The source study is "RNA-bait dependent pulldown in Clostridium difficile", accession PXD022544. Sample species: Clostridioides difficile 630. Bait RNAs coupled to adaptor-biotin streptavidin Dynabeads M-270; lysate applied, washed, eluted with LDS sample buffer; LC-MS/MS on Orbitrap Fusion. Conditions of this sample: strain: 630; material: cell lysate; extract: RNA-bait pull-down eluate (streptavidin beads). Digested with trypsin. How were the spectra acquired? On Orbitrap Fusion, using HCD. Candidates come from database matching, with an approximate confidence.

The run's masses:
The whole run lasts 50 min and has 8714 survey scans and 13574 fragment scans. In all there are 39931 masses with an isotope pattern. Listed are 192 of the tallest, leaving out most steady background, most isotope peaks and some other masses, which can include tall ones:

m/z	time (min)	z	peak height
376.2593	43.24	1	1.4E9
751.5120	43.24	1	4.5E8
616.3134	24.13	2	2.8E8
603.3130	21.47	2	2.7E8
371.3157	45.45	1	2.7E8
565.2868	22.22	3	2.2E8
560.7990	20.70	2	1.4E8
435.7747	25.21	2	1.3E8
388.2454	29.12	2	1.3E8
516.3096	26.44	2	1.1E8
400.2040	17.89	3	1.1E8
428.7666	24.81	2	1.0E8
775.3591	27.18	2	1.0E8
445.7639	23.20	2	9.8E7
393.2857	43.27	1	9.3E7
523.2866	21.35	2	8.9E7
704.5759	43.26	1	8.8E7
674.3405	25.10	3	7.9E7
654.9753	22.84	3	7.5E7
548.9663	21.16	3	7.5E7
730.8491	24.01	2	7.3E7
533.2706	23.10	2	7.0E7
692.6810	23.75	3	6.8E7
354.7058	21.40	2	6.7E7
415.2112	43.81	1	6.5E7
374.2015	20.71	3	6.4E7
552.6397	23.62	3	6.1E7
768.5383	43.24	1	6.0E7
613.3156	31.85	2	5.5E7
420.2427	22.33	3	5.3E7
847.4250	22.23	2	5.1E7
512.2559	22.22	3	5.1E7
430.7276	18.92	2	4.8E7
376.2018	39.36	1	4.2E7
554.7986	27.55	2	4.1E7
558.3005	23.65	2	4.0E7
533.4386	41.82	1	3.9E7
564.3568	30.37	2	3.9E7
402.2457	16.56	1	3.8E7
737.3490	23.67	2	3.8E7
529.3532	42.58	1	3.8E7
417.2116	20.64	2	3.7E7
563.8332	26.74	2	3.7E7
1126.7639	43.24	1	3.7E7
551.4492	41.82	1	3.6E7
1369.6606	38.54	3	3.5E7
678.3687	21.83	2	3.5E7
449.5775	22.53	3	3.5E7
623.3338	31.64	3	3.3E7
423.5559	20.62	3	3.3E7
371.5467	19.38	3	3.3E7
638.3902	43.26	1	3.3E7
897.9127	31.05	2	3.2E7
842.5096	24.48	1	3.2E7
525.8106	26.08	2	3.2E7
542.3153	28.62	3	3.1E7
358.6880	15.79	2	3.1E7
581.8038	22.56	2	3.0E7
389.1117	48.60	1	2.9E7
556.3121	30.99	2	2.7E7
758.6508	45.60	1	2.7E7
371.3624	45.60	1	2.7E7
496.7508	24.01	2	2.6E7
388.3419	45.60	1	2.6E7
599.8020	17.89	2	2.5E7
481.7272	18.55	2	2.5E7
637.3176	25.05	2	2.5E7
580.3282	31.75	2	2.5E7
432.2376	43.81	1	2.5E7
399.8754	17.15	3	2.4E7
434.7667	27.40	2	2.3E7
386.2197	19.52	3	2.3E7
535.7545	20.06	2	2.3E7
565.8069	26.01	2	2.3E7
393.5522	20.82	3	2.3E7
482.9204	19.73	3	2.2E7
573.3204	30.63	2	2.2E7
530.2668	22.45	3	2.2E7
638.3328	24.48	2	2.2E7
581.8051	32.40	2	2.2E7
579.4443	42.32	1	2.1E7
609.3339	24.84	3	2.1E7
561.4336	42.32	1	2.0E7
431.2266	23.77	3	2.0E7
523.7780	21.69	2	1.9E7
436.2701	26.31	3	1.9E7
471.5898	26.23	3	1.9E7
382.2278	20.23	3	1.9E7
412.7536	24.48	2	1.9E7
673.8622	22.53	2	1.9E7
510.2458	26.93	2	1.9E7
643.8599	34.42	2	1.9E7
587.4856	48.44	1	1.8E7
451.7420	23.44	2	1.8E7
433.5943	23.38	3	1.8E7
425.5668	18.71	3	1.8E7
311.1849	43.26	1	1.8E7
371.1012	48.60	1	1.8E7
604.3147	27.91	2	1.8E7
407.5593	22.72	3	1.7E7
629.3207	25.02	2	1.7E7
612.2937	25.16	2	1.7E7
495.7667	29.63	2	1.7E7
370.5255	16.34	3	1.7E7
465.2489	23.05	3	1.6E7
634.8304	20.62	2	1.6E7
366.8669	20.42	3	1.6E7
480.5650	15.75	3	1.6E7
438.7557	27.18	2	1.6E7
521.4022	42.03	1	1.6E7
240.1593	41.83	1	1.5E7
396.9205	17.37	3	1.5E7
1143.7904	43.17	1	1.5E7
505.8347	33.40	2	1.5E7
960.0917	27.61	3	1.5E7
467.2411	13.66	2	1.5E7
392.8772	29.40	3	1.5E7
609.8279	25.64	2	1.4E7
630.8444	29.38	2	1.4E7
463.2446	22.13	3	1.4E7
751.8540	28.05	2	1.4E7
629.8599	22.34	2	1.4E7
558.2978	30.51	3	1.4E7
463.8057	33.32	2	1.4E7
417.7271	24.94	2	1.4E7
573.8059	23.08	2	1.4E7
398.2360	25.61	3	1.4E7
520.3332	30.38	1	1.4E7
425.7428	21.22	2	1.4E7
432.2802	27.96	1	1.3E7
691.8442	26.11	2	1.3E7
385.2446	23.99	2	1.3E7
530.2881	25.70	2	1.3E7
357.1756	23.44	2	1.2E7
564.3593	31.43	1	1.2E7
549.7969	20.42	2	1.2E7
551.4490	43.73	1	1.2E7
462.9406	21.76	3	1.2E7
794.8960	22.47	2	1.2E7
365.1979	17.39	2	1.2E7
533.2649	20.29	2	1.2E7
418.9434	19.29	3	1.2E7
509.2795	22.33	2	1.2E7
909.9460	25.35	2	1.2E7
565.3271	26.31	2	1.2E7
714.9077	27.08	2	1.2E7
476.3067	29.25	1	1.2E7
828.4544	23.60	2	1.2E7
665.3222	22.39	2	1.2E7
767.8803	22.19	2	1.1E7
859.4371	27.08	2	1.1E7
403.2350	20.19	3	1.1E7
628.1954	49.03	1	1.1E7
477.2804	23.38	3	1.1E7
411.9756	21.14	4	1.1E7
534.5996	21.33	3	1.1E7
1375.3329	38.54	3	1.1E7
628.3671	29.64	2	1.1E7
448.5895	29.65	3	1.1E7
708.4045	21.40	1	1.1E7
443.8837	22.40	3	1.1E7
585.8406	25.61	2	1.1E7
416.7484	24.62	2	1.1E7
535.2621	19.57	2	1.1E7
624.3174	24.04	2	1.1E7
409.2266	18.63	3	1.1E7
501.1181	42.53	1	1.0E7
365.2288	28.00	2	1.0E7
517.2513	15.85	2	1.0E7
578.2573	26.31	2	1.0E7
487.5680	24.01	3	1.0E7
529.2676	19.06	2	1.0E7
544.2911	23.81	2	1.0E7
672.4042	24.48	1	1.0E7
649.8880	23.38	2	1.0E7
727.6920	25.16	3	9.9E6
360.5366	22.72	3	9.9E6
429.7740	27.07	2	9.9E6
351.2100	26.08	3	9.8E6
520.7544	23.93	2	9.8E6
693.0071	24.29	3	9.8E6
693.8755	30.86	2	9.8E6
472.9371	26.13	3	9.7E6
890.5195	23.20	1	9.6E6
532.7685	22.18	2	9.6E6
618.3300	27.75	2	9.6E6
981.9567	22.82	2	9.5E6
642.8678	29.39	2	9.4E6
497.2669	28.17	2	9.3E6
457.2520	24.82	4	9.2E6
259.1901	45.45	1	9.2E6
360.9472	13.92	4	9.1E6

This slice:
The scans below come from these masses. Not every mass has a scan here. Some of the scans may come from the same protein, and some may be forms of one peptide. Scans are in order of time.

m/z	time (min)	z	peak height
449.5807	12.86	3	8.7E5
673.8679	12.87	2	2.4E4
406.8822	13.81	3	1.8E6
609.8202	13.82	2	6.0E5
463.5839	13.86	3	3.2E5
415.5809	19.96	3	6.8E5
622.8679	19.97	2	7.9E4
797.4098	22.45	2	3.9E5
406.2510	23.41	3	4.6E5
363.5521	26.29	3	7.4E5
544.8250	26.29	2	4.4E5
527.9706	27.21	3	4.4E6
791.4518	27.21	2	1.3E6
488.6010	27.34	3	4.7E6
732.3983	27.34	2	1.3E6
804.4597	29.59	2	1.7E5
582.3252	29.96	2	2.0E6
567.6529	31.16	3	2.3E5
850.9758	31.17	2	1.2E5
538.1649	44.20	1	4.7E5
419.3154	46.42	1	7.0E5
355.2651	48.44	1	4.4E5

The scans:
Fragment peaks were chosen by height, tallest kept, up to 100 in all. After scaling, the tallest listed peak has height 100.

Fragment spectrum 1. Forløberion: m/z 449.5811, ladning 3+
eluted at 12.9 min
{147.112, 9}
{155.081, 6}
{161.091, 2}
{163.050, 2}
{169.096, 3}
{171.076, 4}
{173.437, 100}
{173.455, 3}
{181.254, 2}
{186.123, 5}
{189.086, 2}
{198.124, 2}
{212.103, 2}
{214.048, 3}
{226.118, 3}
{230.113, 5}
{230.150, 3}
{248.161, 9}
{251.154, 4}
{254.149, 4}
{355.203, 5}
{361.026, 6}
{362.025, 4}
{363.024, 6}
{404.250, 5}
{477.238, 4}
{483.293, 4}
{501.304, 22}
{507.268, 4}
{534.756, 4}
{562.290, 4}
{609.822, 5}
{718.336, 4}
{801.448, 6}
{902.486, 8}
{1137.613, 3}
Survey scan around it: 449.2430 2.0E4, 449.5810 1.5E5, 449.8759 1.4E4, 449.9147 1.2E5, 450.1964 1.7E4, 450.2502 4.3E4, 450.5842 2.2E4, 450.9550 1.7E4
Possible sequences:
  KSTQTGDKPGVTK (99%)
Protein: Ribosome biogenesis GTPase A (CD630_12580, Q18BC0)
Peak assignments:
147.112  y1
198.124  b2-18
230.150  y2-18
248.161  y2
251.154  y5^2
254.149  PGV internal
404.250  y4
483.293  y5-18
501.304  y5
507.268  y10-17^2
609.822  y12^2
718.336  b7
801.448  y8
902.486  y9

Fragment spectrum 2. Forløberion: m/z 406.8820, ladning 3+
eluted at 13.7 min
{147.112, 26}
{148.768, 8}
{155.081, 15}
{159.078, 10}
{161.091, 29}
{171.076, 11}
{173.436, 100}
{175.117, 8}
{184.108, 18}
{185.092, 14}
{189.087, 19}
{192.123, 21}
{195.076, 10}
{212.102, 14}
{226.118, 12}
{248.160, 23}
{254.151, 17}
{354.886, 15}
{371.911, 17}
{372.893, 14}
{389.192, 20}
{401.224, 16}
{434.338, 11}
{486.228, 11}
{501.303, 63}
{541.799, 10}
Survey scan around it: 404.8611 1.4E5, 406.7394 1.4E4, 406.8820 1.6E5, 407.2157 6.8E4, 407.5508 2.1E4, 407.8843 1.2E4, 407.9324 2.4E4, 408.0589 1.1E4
Relative to scan 1, this peptide measures about 128.10 Da lighter. Recurring here: that scan's y1, y2 and y5.
Possible sequences:
  STQTGDKPGVTK (90%)
Protein: Ribosome biogenesis GTPase A (CD630_12580, Q18BC0)
Peak assignments:
147.112  y1
161.091  a2
171.076  b2-18
189.087  b2
248.160  y2
254.151  PGV internal
401.224  y8^2
501.303  y5

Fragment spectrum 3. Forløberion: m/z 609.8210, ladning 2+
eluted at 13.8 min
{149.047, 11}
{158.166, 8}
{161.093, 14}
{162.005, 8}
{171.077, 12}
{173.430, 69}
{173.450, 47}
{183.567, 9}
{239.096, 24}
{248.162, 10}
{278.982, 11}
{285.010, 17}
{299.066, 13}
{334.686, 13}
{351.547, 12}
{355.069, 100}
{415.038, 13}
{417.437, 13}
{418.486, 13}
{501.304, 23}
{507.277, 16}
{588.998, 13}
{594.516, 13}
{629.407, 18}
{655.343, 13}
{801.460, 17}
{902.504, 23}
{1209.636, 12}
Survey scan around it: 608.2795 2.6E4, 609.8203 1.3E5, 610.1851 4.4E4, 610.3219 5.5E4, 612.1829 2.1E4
Relative to scan 1, this peptide measures about 128.09 Da lighter. The peaks in common include that scan's y2, y5, y8 and y9.
Possible sequences:
  STQTGDKPGVTK (90%)
Protein: Ribosome biogenesis GTPase A (CD630_12580, Q18BC0)
Peak assignments:
161.093  a2
171.077  b2-18
248.162  y2
501.304  y5
507.277  y10-17^2
629.407  y6
801.460  y8
902.504  y9

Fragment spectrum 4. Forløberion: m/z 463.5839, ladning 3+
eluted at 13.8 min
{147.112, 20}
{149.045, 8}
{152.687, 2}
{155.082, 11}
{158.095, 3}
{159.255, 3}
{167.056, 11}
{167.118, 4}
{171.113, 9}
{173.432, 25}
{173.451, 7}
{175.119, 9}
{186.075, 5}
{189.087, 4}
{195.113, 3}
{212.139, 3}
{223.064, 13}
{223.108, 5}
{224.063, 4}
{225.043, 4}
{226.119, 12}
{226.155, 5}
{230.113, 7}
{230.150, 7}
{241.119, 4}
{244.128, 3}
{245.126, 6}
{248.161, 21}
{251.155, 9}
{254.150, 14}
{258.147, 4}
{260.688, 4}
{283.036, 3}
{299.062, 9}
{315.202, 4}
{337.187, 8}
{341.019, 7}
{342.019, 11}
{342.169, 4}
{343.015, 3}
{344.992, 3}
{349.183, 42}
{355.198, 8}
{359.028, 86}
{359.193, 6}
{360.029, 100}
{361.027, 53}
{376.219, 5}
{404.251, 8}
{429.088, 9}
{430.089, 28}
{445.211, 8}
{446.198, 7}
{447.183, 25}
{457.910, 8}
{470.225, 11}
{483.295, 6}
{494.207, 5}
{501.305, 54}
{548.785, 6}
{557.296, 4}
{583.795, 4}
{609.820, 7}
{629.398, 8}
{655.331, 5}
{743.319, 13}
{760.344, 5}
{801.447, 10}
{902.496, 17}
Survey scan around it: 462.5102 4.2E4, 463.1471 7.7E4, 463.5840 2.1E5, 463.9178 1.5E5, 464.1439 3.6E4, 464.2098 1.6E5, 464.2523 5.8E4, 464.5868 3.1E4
Compared with scan 1, the neutral mass is about 42.01 Da heavier. Shared peaks include scan 1's y1, y2, y4, y5, y5^2, y8, y9 and y12^2. Shifted by that mass: scan 1's b7 to 760.344.
Possible sequences:
  (+42.01)-KSTQTGDKPGVTK (90%)
Protein: Ribosome biogenesis GTPase A (CD630_12580, Q18BC0)
Peak assignments:
147.112  y1
171.113  b1
230.150  a2
241.119  b2-17
244.128  b4^2
248.161  y2
251.155  y5^2
254.150  PGV internal
258.147  b2
315.202  y6^2
342.169  b3-17
355.198  PGVT internal
359.193  b3
404.251  y4
457.910  prec-17^3
470.225  b4-17
483.295  y5-18
501.305  y5
557.296  y11-18^2
609.820  y12^2
629.398  y6
743.319  b7-17
760.344  b7
801.447  y8
902.496  y9

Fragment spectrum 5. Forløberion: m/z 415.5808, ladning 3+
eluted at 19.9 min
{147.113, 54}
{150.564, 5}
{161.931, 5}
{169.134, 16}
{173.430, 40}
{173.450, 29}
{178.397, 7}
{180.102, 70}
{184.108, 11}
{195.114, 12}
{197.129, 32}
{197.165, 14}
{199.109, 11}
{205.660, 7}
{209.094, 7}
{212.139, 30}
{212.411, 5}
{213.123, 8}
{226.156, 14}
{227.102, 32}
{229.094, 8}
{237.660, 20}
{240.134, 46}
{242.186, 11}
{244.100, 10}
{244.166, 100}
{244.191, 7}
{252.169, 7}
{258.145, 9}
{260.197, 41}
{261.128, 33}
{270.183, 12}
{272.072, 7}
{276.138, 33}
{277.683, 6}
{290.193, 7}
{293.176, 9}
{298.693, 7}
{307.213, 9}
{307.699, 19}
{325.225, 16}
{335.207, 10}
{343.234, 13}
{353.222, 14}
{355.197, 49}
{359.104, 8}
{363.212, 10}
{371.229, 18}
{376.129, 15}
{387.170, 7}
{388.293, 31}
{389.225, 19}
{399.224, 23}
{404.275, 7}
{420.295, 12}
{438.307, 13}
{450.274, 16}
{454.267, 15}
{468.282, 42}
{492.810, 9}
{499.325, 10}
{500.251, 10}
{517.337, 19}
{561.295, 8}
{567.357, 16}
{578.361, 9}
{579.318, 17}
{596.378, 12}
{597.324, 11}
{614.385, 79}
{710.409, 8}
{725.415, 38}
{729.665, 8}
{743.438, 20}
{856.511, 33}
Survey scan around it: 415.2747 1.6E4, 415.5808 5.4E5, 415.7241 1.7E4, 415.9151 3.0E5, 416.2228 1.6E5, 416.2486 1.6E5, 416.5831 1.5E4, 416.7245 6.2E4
Possible sequences:
  LM(+15.99)KIEPEKLK (99%)
Protein: Ribosome biogenesis GTPase A (CD630_12580, Q18BC0)
Peak assignments:
147.113  y1
195.114  b3^2
197.129  b2-64
242.186  y2-18
260.197  y2
261.128  b2
298.693  y5-18^2
307.699  y5^2
325.225  b3-64
353.222  KIE-18 internal
355.197  PEK internal
363.212  y6-18^2
371.229  KIE internal
388.293  y3
389.225  b3
438.307  b4-64
468.282  KIEP internal
492.810  y8^2
499.325  y4-18
517.337  y4
596.378  y5-18
614.385  y5
725.415  y6-18
743.438  y6
856.511  y7

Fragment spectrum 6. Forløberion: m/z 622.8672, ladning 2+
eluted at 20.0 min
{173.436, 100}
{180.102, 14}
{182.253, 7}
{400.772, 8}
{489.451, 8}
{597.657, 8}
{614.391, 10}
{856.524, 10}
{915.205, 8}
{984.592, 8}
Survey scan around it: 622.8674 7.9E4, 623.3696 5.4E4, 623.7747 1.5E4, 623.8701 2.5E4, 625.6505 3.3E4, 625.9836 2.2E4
Possible sequences:
  LM(+15.99)KIEPEKLK (90%)
Protein: Ribosome biogenesis GTPase A (CD630_12580, Q18BC0)
Peak assignments:
614.391  y5
856.524  y7
984.592  y8

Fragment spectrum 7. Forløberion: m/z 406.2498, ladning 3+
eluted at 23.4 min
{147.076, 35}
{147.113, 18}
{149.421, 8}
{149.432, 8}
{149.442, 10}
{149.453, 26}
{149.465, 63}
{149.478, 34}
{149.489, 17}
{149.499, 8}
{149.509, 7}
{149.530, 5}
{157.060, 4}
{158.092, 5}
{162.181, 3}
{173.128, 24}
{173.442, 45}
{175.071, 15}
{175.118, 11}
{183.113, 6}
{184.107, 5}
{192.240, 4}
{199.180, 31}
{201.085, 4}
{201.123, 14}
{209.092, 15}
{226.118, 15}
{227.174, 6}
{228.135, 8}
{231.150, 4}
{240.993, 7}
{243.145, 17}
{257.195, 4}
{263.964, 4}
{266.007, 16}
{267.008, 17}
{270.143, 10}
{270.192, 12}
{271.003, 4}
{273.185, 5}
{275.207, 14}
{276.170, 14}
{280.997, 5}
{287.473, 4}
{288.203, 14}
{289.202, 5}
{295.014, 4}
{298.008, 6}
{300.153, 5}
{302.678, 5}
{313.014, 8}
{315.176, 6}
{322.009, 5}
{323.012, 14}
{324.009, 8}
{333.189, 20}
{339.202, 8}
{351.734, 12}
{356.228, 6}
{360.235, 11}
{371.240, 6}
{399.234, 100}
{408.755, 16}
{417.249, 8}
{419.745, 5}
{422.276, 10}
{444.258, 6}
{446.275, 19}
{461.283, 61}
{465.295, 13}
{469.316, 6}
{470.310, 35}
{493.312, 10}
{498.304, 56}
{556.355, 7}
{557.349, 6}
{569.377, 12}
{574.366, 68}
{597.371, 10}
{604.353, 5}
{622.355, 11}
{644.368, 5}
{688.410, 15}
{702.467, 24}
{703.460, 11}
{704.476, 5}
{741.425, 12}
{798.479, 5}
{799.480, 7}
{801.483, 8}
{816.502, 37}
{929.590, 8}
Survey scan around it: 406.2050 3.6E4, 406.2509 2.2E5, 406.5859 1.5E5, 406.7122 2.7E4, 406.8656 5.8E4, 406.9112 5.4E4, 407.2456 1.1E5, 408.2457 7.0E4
Possible sequences:
  SSLINKLTGRK (99%)
Protein: Ribosome biogenesis GTPase A (CD630_12580, Q18BC0)
Peak assignments:
147.076  a2
147.113  y1
157.060  b2-18
175.071  b2
270.143  b3-18
315.176  TGR internal
351.734  y6^2
356.228  INK internal
360.235  y3
408.755  y7^2
444.258  y4-17
461.283  y4
465.295  y8^2
556.355  y5-18
574.366  y5
702.467  y6
799.480  y7-17
816.502  y7
929.590  y8

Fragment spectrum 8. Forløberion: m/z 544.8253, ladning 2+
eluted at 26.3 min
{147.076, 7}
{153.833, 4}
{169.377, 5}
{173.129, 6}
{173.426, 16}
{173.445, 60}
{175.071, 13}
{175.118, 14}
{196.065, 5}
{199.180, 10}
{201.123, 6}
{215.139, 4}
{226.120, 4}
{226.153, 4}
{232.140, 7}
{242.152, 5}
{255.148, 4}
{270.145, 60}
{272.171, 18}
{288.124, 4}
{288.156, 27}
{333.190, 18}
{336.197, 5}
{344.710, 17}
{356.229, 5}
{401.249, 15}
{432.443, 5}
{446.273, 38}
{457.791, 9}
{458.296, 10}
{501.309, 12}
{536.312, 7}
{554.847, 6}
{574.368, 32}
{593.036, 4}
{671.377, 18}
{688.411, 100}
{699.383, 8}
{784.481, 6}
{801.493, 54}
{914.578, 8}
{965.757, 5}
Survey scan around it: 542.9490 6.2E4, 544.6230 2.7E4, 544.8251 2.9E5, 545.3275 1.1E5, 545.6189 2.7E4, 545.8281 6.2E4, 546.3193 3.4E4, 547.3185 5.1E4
Relative to scan 7, the neutral mass is about 128.09 Da lighter. The peaks in common include scan 7's b2. Shifted by that mass: scan 7's y3 to 232.140 (y2 here), y4 to 333.190 (y3 here), y5 to 446.273 (y4 here), y6 to 574.368 (y5 here), y7 to 688.411 (y6 here).
Possible sequences:
  SSLINKLTGR (99%)
Protein: Ribosome biogenesis GTPase A (CD630_12580, Q18BC0)
Peak assignments:
147.076  a2
173.129  SL-28 internal
175.071  b2
175.118  y1
201.123  SL internal
215.139  LT internal
232.140  y2
270.145  b3-18
288.156  b3
333.190  y3
336.197  y6-17^2
344.710  y6^2
356.229  INK internal
401.249  y7^2
446.273  y4
457.791  y8^2
458.296  y8^2+i
501.309  y9^2
536.312  prec-17^2
574.368  y5
671.377  y6-17
688.411  y6
801.493  y7
914.578  y8

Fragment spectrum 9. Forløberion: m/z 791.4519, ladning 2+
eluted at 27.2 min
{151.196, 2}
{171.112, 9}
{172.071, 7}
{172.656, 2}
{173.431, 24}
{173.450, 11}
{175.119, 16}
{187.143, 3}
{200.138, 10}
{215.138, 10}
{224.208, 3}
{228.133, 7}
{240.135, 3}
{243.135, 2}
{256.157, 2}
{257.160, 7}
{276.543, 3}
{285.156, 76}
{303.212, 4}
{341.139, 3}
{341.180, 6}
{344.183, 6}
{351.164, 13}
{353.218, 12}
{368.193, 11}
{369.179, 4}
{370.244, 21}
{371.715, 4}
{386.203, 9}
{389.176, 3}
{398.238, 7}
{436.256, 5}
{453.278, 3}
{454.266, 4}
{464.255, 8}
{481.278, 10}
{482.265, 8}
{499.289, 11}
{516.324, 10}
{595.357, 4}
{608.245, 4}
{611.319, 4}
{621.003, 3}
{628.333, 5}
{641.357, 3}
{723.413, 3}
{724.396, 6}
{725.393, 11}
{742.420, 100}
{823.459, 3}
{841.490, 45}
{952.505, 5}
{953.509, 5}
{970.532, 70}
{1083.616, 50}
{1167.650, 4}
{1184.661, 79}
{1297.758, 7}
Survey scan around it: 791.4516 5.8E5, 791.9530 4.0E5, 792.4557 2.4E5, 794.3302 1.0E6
Possible sequences:
  IGNITLEVPENVKR (99%)
Protein: Ribosome biogenesis GTPase A (CD630_12580, Q18BC0)
Peak assignments:
171.112  b2
172.071  GN internal
175.119  y1
187.143  IT-28 internal
200.138  NI-28 internal
215.138  IT internal
228.133  NI internal
243.135  LE internal
257.160  a3
285.156  b3
303.212  y2
344.183  TLE internal
370.244  a4
386.203  GNIT internal
398.238  b4
481.278  b5-18
482.265  b5-17
499.289  b5
516.324  y4
725.393  y6-17
742.420  y6
823.459  b8-17
841.490  y7
953.509  y8-17
970.532  y8
1083.616  y9
1184.661  y10
1297.758  y11

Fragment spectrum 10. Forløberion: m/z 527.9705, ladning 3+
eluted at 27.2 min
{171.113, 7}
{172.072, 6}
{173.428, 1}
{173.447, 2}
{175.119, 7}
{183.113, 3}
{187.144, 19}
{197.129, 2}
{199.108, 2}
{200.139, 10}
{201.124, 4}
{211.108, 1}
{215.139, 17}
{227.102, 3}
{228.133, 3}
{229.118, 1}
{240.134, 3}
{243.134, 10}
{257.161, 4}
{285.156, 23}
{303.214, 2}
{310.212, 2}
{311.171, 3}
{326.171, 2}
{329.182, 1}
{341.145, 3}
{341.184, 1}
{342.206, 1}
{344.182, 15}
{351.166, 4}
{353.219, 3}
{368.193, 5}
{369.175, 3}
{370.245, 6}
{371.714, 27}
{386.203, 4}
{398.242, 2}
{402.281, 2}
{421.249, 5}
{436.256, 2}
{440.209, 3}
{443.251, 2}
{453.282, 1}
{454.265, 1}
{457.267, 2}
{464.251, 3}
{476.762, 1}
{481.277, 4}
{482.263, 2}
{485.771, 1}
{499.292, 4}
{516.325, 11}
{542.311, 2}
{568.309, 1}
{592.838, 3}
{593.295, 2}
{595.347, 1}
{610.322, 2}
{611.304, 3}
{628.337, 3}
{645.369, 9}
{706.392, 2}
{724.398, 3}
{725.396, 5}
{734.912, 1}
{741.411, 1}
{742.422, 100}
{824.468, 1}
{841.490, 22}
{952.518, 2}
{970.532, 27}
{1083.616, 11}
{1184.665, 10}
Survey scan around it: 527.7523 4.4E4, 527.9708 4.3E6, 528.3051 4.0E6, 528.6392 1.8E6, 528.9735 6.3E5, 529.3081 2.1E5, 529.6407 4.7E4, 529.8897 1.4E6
The same neutral mass as scan 9, in a different charge state and at about the same time. Recurring here: scan 9's y1, y2, y4, y6, y7, y8, y9 and y10.
Possible sequences:
  IGNITLEVPENVKR (99%)
Protein: Ribosome biogenesis GTPase A (CD630_12580, Q18BC0)
Peak assignments:
171.113  b2
172.072  GN internal
175.119  y1
187.144  IT-28 internal
197.129  VP internal
199.108  PE-28 internal
200.139  NI-28 internal
201.124  EV-28 internal
211.108  EV-18 internal
215.139  IT internal
227.102  PE internal
228.133  NI internal
229.118  EV internal
243.134  LE internal
257.161  a3
285.156  b3
303.214  y2
311.171  NIT-18 internal
326.171  EVP internal
329.182  NIT internal
341.145  PEN internal
344.182  TLE internal
370.245  a4
371.714  y6^2
386.203  GNIT internal
398.242  b4
402.281  y3
421.249  y7^2
443.251  TLEV internal
457.267  ITLE internal
476.762  y8-18^2
481.277  b5-18
482.263  b5-17
485.771  y8^2
499.292  b5
516.325  y4
542.311  y9^2
568.309  PENVK internal
592.838  y10^2
595.347  b6-17
628.337  y5-17
645.369  y5
706.392  y12^2
725.396  y6-17
734.912  y13^2
741.411  b7
742.422  y6
824.468  y7-17
841.490  y7
952.518  y8-18
970.532  y8
1083.616  y9
1184.665  y10

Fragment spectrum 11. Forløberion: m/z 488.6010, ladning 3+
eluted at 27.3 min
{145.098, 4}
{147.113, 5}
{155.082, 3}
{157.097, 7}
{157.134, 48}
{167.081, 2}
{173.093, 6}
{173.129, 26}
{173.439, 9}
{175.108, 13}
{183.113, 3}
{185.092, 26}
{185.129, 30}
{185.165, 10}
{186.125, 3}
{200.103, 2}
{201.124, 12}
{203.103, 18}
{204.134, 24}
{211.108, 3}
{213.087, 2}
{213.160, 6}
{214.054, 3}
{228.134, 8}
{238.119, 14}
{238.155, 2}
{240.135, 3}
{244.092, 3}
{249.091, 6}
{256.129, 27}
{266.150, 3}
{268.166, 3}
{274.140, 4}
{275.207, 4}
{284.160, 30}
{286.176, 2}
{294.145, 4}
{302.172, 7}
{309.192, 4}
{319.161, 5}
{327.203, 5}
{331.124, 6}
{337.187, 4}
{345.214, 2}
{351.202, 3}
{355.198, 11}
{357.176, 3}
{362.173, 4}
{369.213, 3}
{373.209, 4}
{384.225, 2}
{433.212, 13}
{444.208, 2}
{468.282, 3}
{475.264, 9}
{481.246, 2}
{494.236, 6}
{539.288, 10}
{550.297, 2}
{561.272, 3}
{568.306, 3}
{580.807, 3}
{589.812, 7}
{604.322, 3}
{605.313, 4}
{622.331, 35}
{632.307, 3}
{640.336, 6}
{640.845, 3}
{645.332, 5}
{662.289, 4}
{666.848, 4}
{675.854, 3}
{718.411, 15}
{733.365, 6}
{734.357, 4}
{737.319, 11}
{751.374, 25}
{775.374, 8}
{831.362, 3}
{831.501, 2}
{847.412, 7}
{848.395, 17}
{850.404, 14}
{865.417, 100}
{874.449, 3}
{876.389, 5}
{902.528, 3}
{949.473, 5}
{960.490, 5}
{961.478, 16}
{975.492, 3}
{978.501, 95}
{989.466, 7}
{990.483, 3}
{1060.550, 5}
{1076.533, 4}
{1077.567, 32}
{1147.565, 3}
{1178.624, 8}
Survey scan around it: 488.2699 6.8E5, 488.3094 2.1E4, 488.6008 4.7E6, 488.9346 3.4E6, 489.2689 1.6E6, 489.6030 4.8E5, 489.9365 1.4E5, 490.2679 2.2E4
Possible sequences:
  IATTVLNEFRDGK (99%)
Protein: Ribosome biogenesis GTPase A (CD630_12580, Q18BC0)
Peak assignments:
145.098  AT-28 internal
147.113  y1
155.082  AT-18 internal
157.134  a2
173.093  AT internal
173.129  TV-28 internal
175.108  TT-28 internal
183.113  TV-18 internal
185.092  TT-18 internal
185.129  b2
185.165  VL-28 internal
186.125  y2-18
201.124  TV internal
203.103  TT internal
204.134  y2
213.160  VL internal
228.134  LN internal
244.092  NE internal
256.129  ATT-18 internal
268.166  b3-18
274.140  ATT internal
284.160  TTV-18 internal
286.176  b3
302.172  TTV internal
319.161  y3
327.203  VLN internal
357.176  LNE internal
369.213  b4-18
373.209  ATTV internal
433.212  y7^2
468.282  b5-18
475.264  y4
481.246  y8-17^2
539.288  y9^2
580.807  y10-18^2
589.812  y10^2
604.322  y5-18
622.331  y5
640.336  y11^2
666.848  y12-18^2
675.854  y12^2
733.365  y6-18
751.374  y6
847.412  y7-18
848.395  y7-17
865.417  y7
960.490  y8-18
961.478  y8-17
978.501  y8
1060.550  y9-17
1077.567  y9
1178.624  y10
Apparently also in the isolation window: TM(+15.99)LAQAISNELKK/3 at m/z 488.27, with b2 249.091, y2 275.207, b3 362.173, b5 561.272, b6 632.307, y6 718.411, y8 902.528

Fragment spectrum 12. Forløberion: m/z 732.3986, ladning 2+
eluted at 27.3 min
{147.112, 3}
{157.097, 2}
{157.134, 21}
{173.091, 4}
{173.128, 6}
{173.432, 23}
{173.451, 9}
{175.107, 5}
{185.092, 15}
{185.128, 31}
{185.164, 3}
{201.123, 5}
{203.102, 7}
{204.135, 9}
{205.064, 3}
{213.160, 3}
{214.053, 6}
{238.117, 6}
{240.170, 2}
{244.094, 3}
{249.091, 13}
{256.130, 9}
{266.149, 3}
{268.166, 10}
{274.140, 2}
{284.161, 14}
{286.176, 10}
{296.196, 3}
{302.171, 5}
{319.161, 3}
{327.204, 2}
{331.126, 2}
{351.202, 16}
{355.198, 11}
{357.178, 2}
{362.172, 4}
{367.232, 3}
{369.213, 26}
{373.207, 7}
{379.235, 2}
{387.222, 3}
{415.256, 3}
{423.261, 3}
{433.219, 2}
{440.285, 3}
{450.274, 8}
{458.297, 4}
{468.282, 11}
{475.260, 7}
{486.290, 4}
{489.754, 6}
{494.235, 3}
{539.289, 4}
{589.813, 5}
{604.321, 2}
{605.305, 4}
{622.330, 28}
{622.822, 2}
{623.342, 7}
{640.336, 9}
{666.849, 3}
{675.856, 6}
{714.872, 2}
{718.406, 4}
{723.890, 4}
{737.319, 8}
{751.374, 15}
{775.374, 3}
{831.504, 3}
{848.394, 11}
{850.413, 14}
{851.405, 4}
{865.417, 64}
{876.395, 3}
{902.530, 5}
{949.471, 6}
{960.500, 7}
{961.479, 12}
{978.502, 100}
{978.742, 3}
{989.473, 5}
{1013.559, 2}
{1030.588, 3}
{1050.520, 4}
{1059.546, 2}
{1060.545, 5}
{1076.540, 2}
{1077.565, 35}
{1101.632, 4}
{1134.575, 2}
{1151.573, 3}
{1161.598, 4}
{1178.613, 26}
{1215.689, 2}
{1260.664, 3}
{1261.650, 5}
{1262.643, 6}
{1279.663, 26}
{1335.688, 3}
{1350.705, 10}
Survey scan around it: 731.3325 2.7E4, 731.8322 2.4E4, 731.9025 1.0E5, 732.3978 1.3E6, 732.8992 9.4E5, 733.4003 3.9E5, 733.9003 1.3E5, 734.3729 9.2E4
The same neutral mass as scan 11, in a different charge state and at about the same time. Recurring here: scan 11's y7, y8, y9, y9^2, y10, y10^2, y11^2 and y12^2.
Possible sequences:
  IATTVLNEFRDGK (99%)
Protein: Ribosome biogenesis GTPase A (CD630_12580, Q18BC0)
Peak assignments:
147.112  y1
157.134  a2
173.091  AT internal
173.128  TV-28 internal
175.107  TT-28 internal
185.092  TT-18 internal
185.128  b2
185.164  VL-28 internal
201.123  TV internal
203.102  TT internal
204.135  y2
213.160  VL internal
244.094  NE internal
256.130  ATT-18 internal
268.166  b3-18
274.140  ATT internal
284.161  TTV-18 internal
286.176  b3
302.171  TTV internal
319.161  y3
327.204  VLN internal
357.178  LNE internal
369.213  b4-18
373.207  ATTV internal
387.222  b4
415.256  TTVL internal
433.219  EFR internal
458.297  a5
468.282  b5-18
475.260  y4
486.290  b5
489.754  y8^2
539.289  y9^2
589.813  y10^2
604.321  y5-18
605.305  y5-17
622.330  y5
640.336  y11^2
666.849  y12-18^2
675.856  y12^2
723.890  prec-17^2
751.374  y6
848.394  y7-17
865.417  y7
960.500  y8-18
961.479  y8-17
978.502  y8
1060.545  y9-17
1077.565  y9
1161.598  y10-17
1178.613  y10
1260.664  b11
1261.650  y11-18
1262.643  y11-17
1279.663  y11
1350.705  y12

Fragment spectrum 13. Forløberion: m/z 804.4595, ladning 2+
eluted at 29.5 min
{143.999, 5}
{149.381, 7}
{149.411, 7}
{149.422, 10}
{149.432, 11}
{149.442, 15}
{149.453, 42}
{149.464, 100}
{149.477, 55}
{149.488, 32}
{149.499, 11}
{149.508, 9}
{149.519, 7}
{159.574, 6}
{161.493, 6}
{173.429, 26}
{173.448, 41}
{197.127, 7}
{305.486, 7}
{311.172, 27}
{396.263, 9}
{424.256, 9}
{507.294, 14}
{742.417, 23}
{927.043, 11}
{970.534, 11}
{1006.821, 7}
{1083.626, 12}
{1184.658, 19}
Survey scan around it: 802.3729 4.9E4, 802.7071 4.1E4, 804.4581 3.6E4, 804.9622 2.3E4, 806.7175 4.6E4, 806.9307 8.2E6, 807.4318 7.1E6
Possible sequences:
  (+26.02)-IGNITLEVPENVKR (35%)
Protein: Ribosome biogenesis GTPase A (CD630_12580, Q18BC0), if the peptide is right
Peak assignments:
197.127  b2
311.172  b3
396.263  a4
424.256  b4
507.294  b5-18
742.417  y6
970.534  y8
1083.626  y9
1184.658  y10

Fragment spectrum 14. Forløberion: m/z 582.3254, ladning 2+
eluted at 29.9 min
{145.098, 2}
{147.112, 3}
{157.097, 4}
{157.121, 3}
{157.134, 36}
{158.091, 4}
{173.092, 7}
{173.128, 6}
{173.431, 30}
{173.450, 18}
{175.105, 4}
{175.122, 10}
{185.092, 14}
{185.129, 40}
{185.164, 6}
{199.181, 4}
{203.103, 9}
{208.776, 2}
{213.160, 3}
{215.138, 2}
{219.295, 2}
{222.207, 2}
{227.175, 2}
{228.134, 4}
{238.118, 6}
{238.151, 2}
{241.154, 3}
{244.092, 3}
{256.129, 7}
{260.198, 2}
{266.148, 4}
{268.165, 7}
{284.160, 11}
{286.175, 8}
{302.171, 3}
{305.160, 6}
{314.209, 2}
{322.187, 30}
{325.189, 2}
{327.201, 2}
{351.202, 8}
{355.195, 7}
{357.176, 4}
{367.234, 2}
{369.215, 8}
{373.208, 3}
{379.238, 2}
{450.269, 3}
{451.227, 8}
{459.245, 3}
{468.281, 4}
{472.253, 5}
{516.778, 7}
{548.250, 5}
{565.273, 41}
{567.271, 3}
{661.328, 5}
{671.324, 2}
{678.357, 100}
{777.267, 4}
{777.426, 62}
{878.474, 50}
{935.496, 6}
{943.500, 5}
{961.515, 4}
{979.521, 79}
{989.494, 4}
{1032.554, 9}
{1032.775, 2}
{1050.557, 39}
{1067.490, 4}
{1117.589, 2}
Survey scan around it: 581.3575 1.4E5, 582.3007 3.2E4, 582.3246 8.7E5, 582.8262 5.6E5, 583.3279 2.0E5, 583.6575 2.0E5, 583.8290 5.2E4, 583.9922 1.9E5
Compared with scan 11, this peptide measures about 300.14 Da lighter. Shared peaks include scan 11's b2 and b3. Shifted by that mass: that scan's y4 to 175.122 (y1 here), y5 to 322.187 (y2 here), y6 to 451.227 (y3 here), y7 to 565.273 (y4 here), y8 to 678.357 (y5 here).
Possible sequences:
  IATTVLNEFR (99%)
Protein: Ribosome biogenesis GTPase A (CD630_12580, Q18BC0)
Peak assignments:
145.098  AT-28 internal
157.134  a2
158.091  y1-17
173.092  AT internal
175.122  y1
185.092  TT-18 internal
185.129  b2
185.164  VL-28 internal
203.103  TT internal
213.160  VL internal
228.134  LN internal
244.092  NE internal
268.165  b3-18
284.160  TTV-18 internal
286.175  b3
302.171  TTV internal
305.160  y2-17
314.209  TVL internal
322.187  y2
327.201  VLN internal
357.176  LNE internal
369.215  b4-18
373.208  ATTV internal
451.227  y3
468.281  b5-18
516.778  y9-18^2
548.250  y4-17
565.273  y4
661.328  y5-17
678.357  y5
777.426  y6
878.474  y7
961.515  y8-18
979.521  y8
1032.554  y9-18
1050.557  y9

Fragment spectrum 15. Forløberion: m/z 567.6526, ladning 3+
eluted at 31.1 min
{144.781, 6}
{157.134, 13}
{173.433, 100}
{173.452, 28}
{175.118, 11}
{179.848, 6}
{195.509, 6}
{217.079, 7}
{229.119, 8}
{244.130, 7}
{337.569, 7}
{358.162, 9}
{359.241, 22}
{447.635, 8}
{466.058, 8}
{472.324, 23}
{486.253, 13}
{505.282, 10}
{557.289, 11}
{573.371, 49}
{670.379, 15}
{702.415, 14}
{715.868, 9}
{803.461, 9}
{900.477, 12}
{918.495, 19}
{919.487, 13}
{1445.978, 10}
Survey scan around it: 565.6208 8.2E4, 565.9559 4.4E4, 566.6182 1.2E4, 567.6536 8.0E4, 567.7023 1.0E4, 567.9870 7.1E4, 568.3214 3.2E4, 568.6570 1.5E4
Possible sequences:
  AIKDEILDTETLALR (99%)
Protein: Ribosome biogenesis GTPase A (CD630_12580, Q18BC0)
Peak assignments:
157.134  a2
175.118  y1
229.119  LD internal
244.130  KD internal
358.162  DEI internal
359.241  y3
472.324  y4
486.253  IKDE internal
557.289  b5
573.371  y5
670.379  b6
702.415  y6
803.461  y7
900.477  y8-18
918.495  y8

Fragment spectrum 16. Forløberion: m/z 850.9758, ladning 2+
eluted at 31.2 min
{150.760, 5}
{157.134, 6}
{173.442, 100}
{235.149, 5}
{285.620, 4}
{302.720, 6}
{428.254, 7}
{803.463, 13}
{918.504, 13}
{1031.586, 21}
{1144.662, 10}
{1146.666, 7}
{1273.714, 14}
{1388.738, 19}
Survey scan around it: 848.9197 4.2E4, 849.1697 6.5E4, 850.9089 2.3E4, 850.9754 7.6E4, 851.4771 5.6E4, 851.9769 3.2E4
Possible sequences:
  AIKDEILDTETLALR (90%)
Protein: Ribosome biogenesis GTPase A (CD630_12580, Q18BC0)
Peak assignments:
157.134  a2
428.254  b4
803.463  y7
918.504  y8
1031.586  y9
1144.662  y10
1273.714  y11
1388.738  y12

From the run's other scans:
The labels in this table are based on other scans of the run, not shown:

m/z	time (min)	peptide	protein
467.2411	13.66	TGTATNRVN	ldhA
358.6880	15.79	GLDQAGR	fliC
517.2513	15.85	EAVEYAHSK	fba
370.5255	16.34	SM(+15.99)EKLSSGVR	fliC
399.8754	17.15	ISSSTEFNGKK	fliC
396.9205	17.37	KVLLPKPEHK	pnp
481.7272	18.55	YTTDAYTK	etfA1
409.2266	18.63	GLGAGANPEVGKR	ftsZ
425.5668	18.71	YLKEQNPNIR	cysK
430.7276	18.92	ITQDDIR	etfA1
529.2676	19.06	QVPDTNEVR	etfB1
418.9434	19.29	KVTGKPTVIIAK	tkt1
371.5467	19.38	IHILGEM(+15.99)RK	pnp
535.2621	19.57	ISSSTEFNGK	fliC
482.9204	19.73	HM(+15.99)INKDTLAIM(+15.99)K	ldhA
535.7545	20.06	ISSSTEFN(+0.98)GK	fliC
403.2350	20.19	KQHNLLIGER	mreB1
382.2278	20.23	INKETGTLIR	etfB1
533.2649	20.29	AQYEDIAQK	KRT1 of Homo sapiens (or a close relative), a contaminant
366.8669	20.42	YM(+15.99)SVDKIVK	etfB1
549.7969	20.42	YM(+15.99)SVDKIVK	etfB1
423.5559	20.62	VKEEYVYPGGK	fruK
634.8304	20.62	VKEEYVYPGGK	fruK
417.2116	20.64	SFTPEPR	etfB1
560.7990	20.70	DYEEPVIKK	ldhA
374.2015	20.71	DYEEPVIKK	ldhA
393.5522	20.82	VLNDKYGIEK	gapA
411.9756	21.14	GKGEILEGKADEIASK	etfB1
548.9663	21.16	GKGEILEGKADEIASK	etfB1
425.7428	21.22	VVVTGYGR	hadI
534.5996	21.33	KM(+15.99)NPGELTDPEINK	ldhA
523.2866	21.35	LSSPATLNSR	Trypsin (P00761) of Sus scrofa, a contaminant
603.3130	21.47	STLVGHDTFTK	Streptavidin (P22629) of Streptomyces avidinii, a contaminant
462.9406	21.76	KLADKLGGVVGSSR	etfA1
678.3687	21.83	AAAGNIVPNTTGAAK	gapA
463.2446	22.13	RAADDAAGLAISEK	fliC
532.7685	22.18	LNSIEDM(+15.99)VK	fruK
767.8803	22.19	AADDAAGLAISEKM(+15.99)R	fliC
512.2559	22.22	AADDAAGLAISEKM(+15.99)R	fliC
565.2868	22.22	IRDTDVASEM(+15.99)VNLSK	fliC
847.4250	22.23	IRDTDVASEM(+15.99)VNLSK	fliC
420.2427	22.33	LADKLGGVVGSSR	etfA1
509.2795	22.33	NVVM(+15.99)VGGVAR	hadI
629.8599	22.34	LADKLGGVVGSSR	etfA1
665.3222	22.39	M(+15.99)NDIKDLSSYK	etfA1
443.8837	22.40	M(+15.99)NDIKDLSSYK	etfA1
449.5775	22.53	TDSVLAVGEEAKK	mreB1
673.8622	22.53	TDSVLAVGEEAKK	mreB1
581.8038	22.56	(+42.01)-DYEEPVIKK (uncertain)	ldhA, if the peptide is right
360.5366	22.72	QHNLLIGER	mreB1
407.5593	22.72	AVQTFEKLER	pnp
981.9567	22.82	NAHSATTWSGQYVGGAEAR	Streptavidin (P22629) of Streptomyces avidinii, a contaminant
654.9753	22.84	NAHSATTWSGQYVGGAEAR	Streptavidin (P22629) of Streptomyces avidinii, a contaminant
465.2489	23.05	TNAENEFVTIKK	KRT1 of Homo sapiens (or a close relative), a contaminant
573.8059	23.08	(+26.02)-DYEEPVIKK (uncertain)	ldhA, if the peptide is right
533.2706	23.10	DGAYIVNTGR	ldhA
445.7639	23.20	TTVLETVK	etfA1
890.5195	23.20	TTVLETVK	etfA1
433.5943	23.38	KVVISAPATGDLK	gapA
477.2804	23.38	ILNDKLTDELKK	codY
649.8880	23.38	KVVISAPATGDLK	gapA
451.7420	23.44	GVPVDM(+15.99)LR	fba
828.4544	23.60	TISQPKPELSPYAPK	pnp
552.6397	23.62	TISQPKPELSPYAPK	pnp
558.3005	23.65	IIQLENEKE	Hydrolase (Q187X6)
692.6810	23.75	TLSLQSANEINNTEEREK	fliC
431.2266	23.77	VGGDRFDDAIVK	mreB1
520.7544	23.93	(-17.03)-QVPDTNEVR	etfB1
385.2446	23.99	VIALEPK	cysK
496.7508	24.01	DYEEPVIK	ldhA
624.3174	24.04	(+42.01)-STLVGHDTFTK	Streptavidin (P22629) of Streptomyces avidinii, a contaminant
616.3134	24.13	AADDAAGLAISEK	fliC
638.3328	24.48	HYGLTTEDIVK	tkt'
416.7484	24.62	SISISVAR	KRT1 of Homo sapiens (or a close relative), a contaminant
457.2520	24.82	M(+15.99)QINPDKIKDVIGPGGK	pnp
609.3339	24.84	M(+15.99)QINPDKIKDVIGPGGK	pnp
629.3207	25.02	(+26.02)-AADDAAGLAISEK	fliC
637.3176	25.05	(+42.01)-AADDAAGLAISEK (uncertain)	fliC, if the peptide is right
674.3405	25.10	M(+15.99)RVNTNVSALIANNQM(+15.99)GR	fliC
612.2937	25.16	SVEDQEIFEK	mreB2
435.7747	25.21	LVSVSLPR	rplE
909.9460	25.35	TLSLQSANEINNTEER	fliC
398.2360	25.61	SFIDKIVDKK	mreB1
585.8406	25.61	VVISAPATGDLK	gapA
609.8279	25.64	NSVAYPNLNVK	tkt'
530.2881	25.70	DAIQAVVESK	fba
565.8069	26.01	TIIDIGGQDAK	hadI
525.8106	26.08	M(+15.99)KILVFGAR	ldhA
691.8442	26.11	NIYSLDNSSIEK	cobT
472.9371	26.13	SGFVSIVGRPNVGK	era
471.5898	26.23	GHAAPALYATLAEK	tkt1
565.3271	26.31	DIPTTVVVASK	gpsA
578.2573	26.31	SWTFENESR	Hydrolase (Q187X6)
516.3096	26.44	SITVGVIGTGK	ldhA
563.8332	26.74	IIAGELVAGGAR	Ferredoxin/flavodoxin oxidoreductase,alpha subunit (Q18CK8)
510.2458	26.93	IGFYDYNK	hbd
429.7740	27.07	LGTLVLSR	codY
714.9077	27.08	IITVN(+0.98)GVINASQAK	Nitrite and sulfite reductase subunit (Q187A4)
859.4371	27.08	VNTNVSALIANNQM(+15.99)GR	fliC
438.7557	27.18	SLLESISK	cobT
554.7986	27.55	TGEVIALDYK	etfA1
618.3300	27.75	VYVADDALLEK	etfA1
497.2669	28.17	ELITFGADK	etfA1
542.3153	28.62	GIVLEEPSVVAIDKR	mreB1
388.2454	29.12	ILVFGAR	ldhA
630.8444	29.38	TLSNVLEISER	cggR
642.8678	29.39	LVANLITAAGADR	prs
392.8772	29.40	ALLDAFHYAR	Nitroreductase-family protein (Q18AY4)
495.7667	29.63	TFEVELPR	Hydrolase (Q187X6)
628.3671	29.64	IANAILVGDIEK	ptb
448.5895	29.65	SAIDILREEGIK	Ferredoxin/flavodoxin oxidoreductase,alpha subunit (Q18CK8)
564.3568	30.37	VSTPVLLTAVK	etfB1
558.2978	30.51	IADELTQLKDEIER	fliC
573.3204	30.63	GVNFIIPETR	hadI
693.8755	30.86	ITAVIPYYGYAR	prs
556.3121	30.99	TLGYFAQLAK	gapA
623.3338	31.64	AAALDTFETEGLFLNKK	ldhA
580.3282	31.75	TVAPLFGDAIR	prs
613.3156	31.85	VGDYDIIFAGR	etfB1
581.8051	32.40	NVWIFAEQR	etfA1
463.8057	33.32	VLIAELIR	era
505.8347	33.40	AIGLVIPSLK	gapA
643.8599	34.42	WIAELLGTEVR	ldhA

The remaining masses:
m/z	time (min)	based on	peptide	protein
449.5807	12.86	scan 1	KSTQTGDKPGVTK	Ribosome biogenesis GTPase A (Q18BC0)
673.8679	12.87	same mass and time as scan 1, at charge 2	KSTQTGDKPGVTK	Ribosome biogenesis GTPase A (Q18BC0)
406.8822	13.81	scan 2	STQTGDKPGVTK	Ribosome biogenesis GTPase A (Q18BC0)
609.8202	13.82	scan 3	STQTGDKPGVTK	Ribosome biogenesis GTPase A (Q18BC0)
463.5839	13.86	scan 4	(+42.01)-KSTQTGDKPGVTK	Ribosome biogenesis GTPase A (Q18BC0)
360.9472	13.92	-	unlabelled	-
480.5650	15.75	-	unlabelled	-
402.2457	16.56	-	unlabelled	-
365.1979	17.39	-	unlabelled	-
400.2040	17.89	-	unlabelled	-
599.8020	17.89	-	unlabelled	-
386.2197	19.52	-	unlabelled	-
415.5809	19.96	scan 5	LM(+15.99)KIEPEKLK	Ribosome biogenesis GTPase A (Q18BC0)
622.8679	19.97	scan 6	LM(+15.99)KIEPEKLK	Ribosome biogenesis GTPase A (Q18BC0)
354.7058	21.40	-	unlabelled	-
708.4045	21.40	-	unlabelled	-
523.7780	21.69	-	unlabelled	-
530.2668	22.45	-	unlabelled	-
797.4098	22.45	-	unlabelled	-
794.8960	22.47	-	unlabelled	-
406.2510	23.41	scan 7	SSLINKLTGRK	Ribosome biogenesis GTPase A (Q18BC0)
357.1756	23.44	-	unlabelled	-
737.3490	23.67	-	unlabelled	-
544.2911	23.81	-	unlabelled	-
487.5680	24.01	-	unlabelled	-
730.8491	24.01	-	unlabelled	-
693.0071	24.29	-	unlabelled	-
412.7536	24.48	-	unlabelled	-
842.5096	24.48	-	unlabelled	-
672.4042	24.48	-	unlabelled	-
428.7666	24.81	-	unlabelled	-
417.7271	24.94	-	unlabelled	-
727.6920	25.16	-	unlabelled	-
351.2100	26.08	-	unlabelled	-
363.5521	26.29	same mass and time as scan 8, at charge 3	SSLINKLTGR	Ribosome biogenesis GTPase A (Q18BC0)
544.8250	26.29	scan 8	SSLINKLTGR	Ribosome biogenesis GTPase A (Q18BC0)
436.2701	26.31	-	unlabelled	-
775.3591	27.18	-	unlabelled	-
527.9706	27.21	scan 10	IGNITLEVPENVKR	Ribosome biogenesis GTPase A (Q18BC0)
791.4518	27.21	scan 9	IGNITLEVPENVKR	Ribosome biogenesis GTPase A (Q18BC0)
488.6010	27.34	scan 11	IATTVLNEFRDGK	Ribosome biogenesis GTPase A (Q18BC0)
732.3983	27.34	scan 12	IATTVLNEFRDGK	Ribosome biogenesis GTPase A (Q18BC0)
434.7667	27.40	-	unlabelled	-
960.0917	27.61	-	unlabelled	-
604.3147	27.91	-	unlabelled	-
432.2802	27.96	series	probably an ethoxylated polymer, one of a series 44.026 Da apart in neutral mass	-
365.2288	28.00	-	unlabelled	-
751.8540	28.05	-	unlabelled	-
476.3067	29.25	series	probably an ethoxylated polymer, one of a series 44.026 Da apart in neutral mass	-
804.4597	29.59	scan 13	(+26.02)-IGNITLEVPENVKR (only a guess)	Ribosome biogenesis GTPase A (Q18BC0), if the peptide is right
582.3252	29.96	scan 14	IATTVLNEFR	Ribosome biogenesis GTPase A (Q18BC0)
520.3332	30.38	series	probably an ethoxylated polymer, one of a series 44.026 Da apart in neutral mass	-
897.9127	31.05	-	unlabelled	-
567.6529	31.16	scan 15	AIKDEILDTETLALR	Ribosome biogenesis GTPase A (Q18BC0)
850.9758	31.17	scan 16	AIKDEILDTETLALR	Ribosome biogenesis GTPase A (Q18BC0)
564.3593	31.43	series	probably an ethoxylated polymer, one of a series 44.026 Da apart in neutral mass	-
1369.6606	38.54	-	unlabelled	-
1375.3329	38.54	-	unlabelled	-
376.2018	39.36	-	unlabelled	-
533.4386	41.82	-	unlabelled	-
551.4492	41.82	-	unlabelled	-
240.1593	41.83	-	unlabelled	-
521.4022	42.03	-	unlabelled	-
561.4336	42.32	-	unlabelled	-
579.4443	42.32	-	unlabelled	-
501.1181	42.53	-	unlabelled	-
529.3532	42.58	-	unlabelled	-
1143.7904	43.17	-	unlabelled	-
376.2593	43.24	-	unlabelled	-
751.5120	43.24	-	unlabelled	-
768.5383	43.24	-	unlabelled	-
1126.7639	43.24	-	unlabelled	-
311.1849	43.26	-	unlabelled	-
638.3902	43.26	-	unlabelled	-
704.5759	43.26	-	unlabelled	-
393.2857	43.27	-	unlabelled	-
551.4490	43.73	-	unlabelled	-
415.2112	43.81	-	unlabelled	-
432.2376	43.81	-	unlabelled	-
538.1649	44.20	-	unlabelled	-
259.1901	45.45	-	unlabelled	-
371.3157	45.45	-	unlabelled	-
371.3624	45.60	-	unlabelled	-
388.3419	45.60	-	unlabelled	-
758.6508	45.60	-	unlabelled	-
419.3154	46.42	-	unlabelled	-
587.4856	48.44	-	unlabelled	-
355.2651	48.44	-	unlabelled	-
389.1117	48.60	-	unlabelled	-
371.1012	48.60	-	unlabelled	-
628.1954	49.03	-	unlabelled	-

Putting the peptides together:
- Scans 1, 2, 3, 4, 5, 6, 7, 8, 9, 10, 11, 12, 14, 15 and 16: 9 peptides of Ribosome biogenesis GTPase A (CD630_12580, Q18BC0). These scans cover residues 138-160, 198-212, 217-226 and 263-289 of its 289 residues. Scan 13 may belong here too.